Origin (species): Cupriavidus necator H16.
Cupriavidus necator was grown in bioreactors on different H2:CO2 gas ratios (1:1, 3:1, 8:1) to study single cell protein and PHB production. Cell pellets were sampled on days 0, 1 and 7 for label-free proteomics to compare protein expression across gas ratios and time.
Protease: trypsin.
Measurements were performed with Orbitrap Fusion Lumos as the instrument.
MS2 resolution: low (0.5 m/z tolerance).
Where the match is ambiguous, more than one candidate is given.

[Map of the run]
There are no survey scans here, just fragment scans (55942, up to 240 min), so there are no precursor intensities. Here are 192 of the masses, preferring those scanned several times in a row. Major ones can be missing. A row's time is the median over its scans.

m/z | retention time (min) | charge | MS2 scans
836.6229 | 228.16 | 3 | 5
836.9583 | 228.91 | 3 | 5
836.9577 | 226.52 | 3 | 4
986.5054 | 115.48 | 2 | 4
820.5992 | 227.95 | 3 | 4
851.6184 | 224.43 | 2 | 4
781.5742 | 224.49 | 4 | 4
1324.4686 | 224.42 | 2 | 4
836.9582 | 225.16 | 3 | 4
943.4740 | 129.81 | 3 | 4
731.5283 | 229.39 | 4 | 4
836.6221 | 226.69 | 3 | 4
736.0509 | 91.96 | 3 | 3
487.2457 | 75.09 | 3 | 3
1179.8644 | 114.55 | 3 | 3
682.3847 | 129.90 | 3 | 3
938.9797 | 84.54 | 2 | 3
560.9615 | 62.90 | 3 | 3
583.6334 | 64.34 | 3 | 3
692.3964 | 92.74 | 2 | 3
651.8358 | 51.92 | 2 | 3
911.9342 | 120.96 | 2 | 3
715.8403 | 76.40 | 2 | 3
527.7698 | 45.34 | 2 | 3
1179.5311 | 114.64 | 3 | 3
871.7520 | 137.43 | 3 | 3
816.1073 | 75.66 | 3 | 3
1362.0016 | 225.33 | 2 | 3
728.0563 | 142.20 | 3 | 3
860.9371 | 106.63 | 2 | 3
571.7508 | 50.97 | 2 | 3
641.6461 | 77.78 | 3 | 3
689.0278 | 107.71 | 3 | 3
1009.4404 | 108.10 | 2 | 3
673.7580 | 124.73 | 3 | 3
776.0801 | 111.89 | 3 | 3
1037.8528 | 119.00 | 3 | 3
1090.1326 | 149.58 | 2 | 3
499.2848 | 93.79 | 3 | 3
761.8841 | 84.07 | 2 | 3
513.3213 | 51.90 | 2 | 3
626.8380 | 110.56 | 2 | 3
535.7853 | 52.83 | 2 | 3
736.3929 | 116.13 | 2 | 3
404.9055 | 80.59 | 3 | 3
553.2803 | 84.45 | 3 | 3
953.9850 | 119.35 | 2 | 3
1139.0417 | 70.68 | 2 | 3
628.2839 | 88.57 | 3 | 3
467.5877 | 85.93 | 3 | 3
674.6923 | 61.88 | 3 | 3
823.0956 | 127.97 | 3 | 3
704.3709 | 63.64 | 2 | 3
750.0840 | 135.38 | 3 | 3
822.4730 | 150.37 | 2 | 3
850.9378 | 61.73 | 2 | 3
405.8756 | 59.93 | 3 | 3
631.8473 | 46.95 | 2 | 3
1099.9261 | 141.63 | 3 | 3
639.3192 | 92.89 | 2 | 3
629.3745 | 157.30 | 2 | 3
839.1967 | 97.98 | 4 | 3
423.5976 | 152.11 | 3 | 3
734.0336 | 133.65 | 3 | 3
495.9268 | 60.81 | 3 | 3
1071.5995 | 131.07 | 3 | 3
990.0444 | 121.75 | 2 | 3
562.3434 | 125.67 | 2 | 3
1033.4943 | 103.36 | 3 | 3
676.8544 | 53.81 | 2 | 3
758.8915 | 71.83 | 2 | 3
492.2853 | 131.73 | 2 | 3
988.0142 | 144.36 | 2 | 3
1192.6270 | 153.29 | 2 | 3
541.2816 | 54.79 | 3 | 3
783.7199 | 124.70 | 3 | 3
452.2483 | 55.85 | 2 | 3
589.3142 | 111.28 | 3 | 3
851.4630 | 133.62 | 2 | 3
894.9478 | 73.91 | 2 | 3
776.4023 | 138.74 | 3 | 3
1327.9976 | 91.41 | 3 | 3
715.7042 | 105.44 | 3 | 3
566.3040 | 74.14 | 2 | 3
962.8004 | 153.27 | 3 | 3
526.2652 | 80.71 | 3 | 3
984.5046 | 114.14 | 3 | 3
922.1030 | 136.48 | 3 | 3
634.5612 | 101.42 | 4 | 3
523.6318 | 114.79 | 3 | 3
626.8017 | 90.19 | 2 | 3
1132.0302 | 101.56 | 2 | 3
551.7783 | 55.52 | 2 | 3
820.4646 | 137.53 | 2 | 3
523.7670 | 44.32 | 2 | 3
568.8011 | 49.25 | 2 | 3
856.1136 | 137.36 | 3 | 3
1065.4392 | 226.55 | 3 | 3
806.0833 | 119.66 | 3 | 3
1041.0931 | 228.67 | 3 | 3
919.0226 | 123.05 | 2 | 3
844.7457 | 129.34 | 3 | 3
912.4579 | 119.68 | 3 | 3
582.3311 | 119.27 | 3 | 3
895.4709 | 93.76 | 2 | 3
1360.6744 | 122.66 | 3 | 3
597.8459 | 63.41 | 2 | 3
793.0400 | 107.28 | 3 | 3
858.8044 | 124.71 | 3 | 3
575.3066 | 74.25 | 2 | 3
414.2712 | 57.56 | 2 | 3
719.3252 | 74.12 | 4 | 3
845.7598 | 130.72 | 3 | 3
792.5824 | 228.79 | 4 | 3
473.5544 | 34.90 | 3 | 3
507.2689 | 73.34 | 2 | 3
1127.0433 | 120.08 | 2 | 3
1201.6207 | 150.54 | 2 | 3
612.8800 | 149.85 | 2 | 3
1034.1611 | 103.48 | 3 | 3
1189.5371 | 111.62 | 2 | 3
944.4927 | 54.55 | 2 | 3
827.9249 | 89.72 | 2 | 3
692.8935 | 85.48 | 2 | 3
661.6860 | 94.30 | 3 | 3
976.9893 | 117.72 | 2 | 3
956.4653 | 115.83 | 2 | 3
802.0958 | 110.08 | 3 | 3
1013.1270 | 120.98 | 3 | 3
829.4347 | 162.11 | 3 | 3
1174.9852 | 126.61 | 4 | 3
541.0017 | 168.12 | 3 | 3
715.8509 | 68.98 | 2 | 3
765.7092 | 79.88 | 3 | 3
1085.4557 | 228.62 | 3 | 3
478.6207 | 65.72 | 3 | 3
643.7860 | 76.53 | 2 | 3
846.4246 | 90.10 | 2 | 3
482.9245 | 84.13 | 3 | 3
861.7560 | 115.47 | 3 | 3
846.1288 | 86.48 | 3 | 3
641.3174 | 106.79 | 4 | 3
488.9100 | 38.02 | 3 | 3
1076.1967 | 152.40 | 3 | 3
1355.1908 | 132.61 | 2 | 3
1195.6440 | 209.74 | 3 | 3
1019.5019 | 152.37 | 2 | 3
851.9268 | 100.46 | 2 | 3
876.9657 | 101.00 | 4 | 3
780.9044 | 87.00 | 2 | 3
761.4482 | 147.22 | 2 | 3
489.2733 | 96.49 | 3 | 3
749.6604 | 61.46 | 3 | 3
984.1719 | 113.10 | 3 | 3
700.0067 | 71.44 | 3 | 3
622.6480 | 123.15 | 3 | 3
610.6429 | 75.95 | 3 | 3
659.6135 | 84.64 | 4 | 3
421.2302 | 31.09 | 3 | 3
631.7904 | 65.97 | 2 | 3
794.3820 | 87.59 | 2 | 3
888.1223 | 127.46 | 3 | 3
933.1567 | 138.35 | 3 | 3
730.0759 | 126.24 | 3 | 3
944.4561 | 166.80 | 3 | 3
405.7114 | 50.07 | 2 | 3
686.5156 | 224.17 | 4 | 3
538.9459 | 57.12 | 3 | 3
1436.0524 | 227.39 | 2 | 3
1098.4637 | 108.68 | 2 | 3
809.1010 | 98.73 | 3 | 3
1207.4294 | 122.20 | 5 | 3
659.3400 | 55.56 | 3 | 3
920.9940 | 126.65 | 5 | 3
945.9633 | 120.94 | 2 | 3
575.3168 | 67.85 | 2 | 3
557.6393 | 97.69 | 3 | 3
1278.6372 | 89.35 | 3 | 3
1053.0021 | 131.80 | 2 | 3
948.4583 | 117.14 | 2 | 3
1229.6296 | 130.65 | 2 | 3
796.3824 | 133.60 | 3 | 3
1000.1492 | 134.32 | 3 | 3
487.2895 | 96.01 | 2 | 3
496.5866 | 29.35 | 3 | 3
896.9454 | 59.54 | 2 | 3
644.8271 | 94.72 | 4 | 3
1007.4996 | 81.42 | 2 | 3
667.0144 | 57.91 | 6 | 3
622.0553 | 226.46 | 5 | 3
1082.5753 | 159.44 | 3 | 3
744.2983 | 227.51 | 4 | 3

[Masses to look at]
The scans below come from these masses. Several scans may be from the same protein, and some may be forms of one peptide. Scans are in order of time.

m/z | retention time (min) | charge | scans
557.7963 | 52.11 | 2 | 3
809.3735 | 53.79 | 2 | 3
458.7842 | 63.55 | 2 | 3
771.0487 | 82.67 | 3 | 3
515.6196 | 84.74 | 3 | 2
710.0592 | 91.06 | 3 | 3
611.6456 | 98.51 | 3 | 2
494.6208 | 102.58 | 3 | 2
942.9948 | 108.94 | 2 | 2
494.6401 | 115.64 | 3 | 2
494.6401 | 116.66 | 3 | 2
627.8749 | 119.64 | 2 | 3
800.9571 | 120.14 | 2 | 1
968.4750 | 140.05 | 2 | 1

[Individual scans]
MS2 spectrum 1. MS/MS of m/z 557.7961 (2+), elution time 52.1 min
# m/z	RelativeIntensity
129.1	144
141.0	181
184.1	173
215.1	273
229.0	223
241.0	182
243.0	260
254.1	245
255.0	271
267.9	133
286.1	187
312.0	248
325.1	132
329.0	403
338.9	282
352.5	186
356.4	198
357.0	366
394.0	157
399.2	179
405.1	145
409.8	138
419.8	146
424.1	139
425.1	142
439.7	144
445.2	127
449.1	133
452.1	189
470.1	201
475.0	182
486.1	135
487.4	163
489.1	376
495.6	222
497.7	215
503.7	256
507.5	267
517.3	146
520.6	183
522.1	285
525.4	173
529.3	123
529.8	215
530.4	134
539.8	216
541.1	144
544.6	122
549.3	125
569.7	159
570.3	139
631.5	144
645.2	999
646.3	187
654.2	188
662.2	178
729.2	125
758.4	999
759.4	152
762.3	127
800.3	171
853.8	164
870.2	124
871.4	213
Possible identities:
1. GGGGGAIGADALAK (0.90)
Fragment ions: 129.1 y1-H2O+, 229.0 b4+, 286.1 b5+, 329.0 a6+, 357.0 b6+, 452.1 b7-H2O+, 470.1 b7+, 517.3 y5+, 529.3 y13++, 645.2 y7+, 646.3 y7+ iso1, 758.4 y8+, 759.4 y8+ iso1

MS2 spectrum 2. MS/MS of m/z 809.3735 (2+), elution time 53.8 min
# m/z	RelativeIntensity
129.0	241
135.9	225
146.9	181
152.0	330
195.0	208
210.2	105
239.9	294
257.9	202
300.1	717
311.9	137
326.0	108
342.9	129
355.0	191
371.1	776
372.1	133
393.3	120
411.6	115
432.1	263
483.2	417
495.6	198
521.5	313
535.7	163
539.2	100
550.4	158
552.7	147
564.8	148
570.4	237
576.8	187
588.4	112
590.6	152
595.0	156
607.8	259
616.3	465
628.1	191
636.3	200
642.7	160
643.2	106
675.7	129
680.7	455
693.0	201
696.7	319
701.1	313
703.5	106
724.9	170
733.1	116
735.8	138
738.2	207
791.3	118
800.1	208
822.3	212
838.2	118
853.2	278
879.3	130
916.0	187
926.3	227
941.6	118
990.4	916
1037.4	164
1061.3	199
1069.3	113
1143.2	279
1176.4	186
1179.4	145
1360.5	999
Possible identities:
1. EQPSDAPAADKPSAAY (0.99)
Fragment ions: 135.9 imm Y, 239.9 b2-H2O+, 257.9 b2+, 355.0 b3+, 411.6 y8++, 495.6 y10++, 539.2 b5-H2O+, 628.1 b6+, 636.3 y6+, 680.7 y14++, 800.1 p-H2O++, 822.3 y8+, 990.4 y10+, 1061.3 y11+, 1176.4 y12+, 1360.5 y14+

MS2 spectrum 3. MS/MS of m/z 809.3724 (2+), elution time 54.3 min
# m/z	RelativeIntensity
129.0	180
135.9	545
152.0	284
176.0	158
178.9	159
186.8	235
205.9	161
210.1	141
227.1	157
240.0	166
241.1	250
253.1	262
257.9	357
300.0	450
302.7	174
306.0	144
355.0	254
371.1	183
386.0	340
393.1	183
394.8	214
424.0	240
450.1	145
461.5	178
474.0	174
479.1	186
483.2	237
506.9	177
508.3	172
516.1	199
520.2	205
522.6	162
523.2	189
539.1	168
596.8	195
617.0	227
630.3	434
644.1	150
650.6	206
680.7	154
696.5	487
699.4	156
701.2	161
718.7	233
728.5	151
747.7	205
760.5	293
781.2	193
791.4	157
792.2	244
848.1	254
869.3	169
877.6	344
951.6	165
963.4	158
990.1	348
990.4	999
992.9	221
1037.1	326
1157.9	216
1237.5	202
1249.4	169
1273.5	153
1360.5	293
Same precursor as scan 2. The peaks in common include scan 2's b2+, b3+, y10+, y14+ and y14++.
Possible identities:
1. EQPSDAPAADKPSAAY (0.90)
Fragment ions: 135.9 imm Y, 240.0 b2-H2O+, 241.1 b2-NH3+, 253.1 y2+, 257.9 b2+, 306.0 y3-H2O+, 355.0 b3+, 393.1 y4-H2O+, 424.0 b4-H2O+, 508.3 y5+, 539.1 b5-H2O+, 680.7 y14++, 990.4 y10+, 1360.5 y14+

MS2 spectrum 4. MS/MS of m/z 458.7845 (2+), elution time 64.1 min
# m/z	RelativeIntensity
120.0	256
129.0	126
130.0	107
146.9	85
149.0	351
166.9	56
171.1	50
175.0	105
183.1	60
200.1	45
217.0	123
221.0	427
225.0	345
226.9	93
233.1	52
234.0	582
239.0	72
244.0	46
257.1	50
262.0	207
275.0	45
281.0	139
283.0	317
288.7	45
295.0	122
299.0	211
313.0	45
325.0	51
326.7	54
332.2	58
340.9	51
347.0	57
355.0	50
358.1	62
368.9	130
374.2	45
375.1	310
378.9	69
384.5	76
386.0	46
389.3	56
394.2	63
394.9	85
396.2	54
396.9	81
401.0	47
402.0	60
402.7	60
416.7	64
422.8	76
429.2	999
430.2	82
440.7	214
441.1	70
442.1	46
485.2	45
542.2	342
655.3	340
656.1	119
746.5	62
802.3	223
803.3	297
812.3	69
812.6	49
Possible identities:
1. NFLIPGKK (0.99)
Fragment ions: 120.0 imm F, 129.0 y1-H2O+, 146.9 y1+, 234.0 a2+, 244.0 b2-H2O+, 257.1 y2-H2O+, 262.0 b2+, 275.0 y2+, 332.2 y3+, 358.1 b3-NH3+, 375.1 b3+, 429.2 y4+, 430.2 y4+ iso1, 542.2 y5+, 655.3 y6+, 802.3 y7+

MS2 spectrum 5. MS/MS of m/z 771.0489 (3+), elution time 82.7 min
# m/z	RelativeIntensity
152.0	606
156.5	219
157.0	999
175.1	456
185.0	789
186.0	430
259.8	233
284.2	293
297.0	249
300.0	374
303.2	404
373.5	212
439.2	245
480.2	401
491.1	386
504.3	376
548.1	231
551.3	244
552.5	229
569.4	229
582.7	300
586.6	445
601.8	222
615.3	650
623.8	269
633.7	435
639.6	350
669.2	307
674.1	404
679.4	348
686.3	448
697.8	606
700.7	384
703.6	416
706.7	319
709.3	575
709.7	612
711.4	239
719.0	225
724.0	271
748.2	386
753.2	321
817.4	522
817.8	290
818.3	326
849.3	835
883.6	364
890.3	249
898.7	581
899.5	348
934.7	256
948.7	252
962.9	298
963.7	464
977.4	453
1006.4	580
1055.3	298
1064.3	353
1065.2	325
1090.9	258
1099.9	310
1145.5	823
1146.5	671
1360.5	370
Possible identities:
1. LADSGAYTDGNTPAQYAAQIKR (0.99)
Fragment ions: 152.0 y2++, 157.0 a2+ or y1-H2O+, 175.1 y1+, 185.0 b2+, 300.0 b3+, 303.2 y2+, 615.3 y5+, 623.8 y11++, 686.3 y6+, 709.3 y13++, 817.4 y15++, 849.3 y7+, 890.3 y16-NH3++ or y16-H2O++, 898.7 y16++, 934.7 y17++, 948.7 b19++, 962.9 y18++, 977.4 y8+, 1006.4 y19++, 1064.3 y20++, 1090.9 y21-NH3++ or y21-H2O++, 1099.9 y21++, 1145.5 y10+, 1146.5 y10+ iso1

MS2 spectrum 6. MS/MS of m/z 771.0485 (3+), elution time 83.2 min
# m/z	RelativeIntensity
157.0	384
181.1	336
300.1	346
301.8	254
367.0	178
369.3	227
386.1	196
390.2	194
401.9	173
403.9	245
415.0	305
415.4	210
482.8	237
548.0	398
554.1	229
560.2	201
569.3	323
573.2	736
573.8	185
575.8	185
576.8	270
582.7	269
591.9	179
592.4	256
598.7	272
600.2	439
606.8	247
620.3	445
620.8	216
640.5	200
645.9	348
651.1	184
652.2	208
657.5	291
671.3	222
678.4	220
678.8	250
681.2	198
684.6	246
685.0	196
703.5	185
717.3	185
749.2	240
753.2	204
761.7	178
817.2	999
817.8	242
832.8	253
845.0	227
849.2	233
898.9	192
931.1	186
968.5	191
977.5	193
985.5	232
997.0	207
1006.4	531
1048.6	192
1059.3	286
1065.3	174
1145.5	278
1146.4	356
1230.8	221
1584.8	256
Same precursor as scan 5. The peaks in common include that scan's b3+, y8+, y10+, y15++, y16++ and y19++.
Possible identities:
1. LADSGAYTDGNTPAQYAAQIKR (0.90)
Fragment ions: 157.0 a2+ or y1-H2O+, 300.1 b3+, 369.3 b4-H2O+, 573.2 y10++, 678.4 b7+, 681.2 y12++, 817.2 y15++, 849.2 b17++, 898.9 y16++, 977.5 y8+, 1006.4 y19++, 1048.6 y9+, 1065.3 b11+, 1145.5 y10+

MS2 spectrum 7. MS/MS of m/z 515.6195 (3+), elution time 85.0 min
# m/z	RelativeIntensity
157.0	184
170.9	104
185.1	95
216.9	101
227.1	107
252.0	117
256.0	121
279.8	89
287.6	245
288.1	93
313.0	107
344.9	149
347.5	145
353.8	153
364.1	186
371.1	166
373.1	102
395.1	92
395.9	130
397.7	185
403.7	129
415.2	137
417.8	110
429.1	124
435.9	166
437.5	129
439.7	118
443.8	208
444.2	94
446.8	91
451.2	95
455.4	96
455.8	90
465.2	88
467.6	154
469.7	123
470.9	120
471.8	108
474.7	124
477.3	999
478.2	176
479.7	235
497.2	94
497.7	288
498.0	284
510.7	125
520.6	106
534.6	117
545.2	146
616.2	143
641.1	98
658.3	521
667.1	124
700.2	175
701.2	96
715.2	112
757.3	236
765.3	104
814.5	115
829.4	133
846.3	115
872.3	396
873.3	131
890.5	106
Possible identities:
1. HILLPVDGSELSHK (0.99)
Fragment ions: 287.6 b5++, 364.1 b3+, 371.1 y3+, 477.3 b4+, 478.2 b4+ iso1, 700.2 y6+, 701.2 y6+ iso1, 757.3 y7+, 872.3 y8+, 873.3 y8+ iso1

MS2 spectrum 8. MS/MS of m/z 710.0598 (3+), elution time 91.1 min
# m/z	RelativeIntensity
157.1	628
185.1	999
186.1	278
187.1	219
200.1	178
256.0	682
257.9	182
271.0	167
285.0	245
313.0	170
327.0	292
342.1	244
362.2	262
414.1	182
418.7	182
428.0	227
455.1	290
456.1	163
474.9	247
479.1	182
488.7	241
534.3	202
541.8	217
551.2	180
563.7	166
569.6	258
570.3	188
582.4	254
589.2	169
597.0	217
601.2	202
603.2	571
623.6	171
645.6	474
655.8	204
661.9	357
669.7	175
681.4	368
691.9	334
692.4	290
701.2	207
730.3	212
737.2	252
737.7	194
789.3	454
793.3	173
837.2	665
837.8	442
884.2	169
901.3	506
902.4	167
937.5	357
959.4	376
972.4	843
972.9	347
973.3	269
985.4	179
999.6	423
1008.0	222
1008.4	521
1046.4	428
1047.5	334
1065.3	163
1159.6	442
Possible identities:
1. LAAAQAEGEKLSGLSVQISQK (0.99)
Fragment ions: 157.1 a2+, 185.1 b2+, 256.0 b3+, 327.0 b4+, 362.2 y3+, 455.1 b5+, 541.8 b11++, 603.2 y5+, 737.2 y14++, 789.3 y7+, 837.2 y16++, 884.2 b18++, 901.3 y17++, 937.5 y18++, 959.4 y9+, 972.4 y19++, 1008.4 y20++, 1046.4 y10+, 1047.5 y10+ iso1, 1159.6 y11+

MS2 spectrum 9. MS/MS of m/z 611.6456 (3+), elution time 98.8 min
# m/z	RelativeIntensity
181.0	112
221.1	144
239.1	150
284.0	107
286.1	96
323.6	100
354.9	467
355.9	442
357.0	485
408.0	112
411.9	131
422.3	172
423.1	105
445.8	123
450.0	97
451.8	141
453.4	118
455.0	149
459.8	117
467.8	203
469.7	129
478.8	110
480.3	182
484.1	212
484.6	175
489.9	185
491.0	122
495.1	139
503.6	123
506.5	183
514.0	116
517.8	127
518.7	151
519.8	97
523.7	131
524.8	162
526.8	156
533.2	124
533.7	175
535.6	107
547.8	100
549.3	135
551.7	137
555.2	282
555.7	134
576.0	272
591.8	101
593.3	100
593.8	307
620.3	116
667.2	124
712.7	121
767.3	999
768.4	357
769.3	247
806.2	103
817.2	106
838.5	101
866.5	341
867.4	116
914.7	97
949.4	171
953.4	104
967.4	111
Possible identities:
1. RVEGLPDVPTFAEAGM[Oxidation]K (0.90)
Fragment ions: 239.1 b2-NH3+, 357.0 a3+, 422.3 y4+, 533.2 y5-H2O+ or b10++, 533.7 y10++, 555.2 b5+, 767.3 b7+, 768.4 b7+ iso1, 769.3 y7+, 866.5 b8+, 867.4 b8+ iso1, 967.4 y9+

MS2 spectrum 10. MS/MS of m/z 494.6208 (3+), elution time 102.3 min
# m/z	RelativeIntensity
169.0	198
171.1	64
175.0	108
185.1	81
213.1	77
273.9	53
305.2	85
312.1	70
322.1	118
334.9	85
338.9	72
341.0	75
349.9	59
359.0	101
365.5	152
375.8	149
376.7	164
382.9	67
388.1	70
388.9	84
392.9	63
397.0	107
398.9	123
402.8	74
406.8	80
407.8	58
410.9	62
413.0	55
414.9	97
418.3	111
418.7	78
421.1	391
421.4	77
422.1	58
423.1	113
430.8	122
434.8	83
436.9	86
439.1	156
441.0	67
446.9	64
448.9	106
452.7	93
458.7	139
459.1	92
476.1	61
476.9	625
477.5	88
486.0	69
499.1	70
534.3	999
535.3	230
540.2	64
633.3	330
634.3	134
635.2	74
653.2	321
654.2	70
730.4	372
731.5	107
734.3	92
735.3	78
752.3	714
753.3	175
Possible identities:
1. VLTHSDVPVLVFR (0.99)
Fragment ions: 175.0 y1+, 185.1 a2+, 213.1 b2+, 322.1 y2+, 365.5 y6++, 376.7 b7++, 421.1 y3+, 534.3 y4+, 535.3 y4+ iso1, 633.3 y5+, 634.3 y5+ iso1, 653.2 b6+, 654.2 b6+ iso1, 730.4 y6+, 731.5 y6+ iso1, 734.3 b7-H2O+, 752.3 b7+, 753.3 b7+ iso1

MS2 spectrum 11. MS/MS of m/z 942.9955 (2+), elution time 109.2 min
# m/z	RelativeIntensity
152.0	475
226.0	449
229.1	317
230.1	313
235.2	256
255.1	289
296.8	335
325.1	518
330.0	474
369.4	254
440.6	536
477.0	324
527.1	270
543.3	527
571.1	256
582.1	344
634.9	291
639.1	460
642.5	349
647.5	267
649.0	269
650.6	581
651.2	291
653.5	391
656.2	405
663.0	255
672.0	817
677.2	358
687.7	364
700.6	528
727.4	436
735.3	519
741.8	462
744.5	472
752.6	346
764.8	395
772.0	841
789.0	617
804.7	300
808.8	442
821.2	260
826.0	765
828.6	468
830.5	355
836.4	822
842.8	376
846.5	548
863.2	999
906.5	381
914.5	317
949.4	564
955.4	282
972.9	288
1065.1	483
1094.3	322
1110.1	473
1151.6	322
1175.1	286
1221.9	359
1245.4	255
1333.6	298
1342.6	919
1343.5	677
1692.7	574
Possible identities:
1. TQAELPAPGAVDGVVAAYR (0.90)
Fragment ions: 543.3 b5+, 663.0 y14-H2O++, 672.0 y14++, 735.3 y7+, 828.6 y17++, 949.4 y9+, 1245.4 y13+, 1342.6 y14+, 1343.5 y14+ iso1

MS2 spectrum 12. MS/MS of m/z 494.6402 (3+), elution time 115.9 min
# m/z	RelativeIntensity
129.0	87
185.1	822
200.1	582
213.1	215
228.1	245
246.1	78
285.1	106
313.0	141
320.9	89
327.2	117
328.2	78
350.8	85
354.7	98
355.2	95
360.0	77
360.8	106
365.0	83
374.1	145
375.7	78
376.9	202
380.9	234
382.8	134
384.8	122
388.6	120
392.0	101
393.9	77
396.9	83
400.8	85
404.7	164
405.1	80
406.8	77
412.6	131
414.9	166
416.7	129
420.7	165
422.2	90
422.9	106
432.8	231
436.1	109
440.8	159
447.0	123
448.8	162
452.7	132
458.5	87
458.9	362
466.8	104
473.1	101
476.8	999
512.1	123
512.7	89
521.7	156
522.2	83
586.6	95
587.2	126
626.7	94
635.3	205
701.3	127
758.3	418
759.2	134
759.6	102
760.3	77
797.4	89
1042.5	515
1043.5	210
Possible identities:
1. VINLGNLGDIVKVK (0.99)
Fragment ions: 129.0 y1-H2O+, 185.1 a2+, 213.1 b2+, 228.1 y2-H2O+, 246.1 y2+, 327.2 b3+, 374.1 y3+, 422.2 b4-H2O+, 436.1 y8++, 448.8 b9++, 473.1 y4+, 521.7 y10++, 635.3 y12++, 701.3 y6+, 758.3 y7+, 759.2 y7+ iso1, 1042.5 y10+, 1043.5 y10+ iso1

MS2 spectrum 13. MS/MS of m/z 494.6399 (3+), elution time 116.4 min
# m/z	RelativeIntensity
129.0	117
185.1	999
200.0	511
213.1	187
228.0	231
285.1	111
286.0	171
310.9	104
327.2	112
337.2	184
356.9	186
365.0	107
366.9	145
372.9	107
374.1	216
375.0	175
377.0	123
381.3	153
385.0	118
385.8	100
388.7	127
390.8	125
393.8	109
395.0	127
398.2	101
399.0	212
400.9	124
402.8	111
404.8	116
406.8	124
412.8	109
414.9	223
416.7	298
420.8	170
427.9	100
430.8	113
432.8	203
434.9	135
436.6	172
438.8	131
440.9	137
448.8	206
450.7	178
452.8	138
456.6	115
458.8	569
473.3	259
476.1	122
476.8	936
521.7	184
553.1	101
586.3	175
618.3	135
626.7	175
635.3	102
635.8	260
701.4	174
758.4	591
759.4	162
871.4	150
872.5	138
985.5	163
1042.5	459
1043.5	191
Same precursor as scan 12. Recurring here: scan 12's b3+, b9++, y3+, y4+, y6+, y7+, y10+ and y10++.
Possible identities:
1. VINLGNLGDIVKVK (0.99)
Fragment ions: 185.1 a2+, 213.1 b2+, 327.2 b3+, 374.1 y3+, 448.8 b9++, 473.3 y4+, 521.7 y10++, 586.3 y5+, 635.8 y12++, 701.4 y6+, 758.4 y7+, 759.4 y7+ iso1, 871.4 y8+, 985.5 y9+, 1042.5 y10+, 1043.5 y10+ iso1

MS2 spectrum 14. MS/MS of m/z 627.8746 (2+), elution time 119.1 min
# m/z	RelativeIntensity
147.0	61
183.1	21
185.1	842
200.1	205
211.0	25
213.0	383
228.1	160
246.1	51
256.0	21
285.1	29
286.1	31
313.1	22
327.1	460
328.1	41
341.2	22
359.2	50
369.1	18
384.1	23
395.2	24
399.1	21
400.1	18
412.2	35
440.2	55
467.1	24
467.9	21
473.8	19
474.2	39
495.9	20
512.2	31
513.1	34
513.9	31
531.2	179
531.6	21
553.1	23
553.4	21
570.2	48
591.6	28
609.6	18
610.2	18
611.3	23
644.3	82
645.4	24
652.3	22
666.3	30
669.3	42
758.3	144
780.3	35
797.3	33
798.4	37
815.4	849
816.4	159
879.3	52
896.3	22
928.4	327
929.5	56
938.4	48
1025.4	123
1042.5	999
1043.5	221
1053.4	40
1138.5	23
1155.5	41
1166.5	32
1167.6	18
Against scan 13, the neutral mass is about 227.16 Da lighter. The peaks in common include that scan's b2+ and b3+. Moved by the same mass: that scan's y3+ to 147.0 (y1+ here), y4+ to 246.1 (y2+ here), y5+ to 359.2 (y3+ here), y6+ to 474.2 (y4+ here), y7+ to 531.2 (y5+ here).
Possible identities:
1. VINLGNLGDIVK (0.99)
Fragment ions: 147.0 y1+, 185.1 a2+, 213.0 b2+, 228.1 y2-H2O+, 246.1 y2+, 327.1 b3+, 341.2 y3-H2O+, 359.2 y3+, 412.2 a4+, 440.2 b4+, 474.2 y4+, 531.2 y5+, 611.3 b6+, 644.3 y6+, 645.4 y6+ iso1, 758.3 y7+, 797.3 y8-H2O+, 798.4 y8-NH3+, 815.4 y8+, 816.4 y8+ iso1, 879.3 b9-NH3+, 896.3 b9+, 928.4 y9+, 929.5 y9+ iso1, 1025.4 y10-NH3+, 1042.5 y10+, 1043.5 y10+ iso1, 1138.5 y11-NH3+, 1155.5 y11+

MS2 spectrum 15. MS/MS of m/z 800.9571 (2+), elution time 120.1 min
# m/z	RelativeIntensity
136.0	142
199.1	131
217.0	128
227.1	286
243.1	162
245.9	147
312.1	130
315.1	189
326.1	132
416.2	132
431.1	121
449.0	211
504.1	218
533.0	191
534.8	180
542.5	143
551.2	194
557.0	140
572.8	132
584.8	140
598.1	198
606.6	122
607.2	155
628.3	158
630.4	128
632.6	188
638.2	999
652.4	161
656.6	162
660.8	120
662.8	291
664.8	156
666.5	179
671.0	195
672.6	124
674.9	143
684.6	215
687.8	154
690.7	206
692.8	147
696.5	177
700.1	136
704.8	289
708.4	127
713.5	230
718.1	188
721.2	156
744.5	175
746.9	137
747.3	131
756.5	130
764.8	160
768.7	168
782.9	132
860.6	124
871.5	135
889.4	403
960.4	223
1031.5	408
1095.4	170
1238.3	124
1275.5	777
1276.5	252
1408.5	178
Possible identities:
1. LIVPFAAGGTTDIVAR (0.90)
Fragment ions: 199.1 a2+, 227.1 b2+, 326.1 b3+, 638.2 y13++, 687.8 y14++, 744.5 y15++, 889.4 y9+, 960.4 y10+, 1031.5 y11+, 1275.5 y13+, 1276.5 y13+ iso1

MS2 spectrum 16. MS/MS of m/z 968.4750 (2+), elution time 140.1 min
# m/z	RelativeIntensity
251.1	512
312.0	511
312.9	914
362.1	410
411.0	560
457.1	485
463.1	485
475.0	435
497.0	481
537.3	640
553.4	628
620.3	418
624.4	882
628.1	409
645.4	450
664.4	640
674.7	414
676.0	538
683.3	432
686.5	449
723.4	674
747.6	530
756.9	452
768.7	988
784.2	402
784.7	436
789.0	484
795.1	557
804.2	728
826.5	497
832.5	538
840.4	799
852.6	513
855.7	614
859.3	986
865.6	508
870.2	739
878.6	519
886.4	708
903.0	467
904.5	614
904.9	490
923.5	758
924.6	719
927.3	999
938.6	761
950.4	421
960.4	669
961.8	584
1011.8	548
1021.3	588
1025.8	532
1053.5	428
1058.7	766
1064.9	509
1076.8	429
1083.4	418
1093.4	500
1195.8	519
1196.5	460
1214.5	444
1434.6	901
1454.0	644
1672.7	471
Possible identities: unassigned

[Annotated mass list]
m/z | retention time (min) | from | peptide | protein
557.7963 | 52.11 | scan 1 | GGGGGAIGADALAK | Probable extra-cytoplasmic solute receptor (Q0KBX3)
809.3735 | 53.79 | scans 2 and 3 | EQPSDAPAADKPSAAY | H16_B1180
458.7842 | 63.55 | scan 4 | NFLIPGKK | rplI
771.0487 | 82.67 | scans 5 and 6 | LADSGAYTDGNTPAQYAAQIKR | Probable extra-cytoplasmic solute receptor (Q0KBX3)
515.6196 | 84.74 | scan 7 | HILLPVDGSELSHK | Universal stress protein (Q0KCB9)
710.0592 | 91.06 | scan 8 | LAAAQAEGEKLSGLSVQISQK | rplI
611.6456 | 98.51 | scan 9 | RVEGLPDVPTFAEAGM[Oxidation]K | Probable extra-cytoplasmic solute receptor (Q0KBX3)
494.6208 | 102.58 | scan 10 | VLTHSDVPVLVFR | Universal stress protein (Q0KCB9)
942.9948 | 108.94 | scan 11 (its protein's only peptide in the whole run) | TQAELPAPGAVDGVVAAYR | Membrane integrity-associated transporter subunit PqiC (Q0KDU2) (rests on one peptide)
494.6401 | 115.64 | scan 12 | VINLGNLGDIVKVK | rplI
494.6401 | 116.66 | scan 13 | VINLGNLGDIVKVK | rplI
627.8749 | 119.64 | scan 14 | VINLGNLGDIVK | rplI
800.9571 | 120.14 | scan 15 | LIVPFAAGGTTDIVAR | Probable extra-cytoplasmic solute receptor (Q0KBX3)
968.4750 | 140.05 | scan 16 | unknown | -

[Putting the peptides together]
- Scans 1, 5, 6, 9 and 15: 4 peptides of Probable extra-cytoplasmic solute receptor (H16_A1360, Q0KBX3). These scans cover residues 43-58, 78-91, 238-254 and 295-316 of its 333 residues.
- Scans 4, 8, 12, 13 and 14: 4 peptides of Large ribosomal subunit protein bL9 (rplI, Q0K9E8). These scans cover residues 9-22, 28-35 and 62-82 of its 150 residues.
- Scans 7 and 10: 2 peptides of Universal stress protein (H16_A1211, Q0KCB9). These scans cover residues 4-17 and 132-144 of its 144 residues.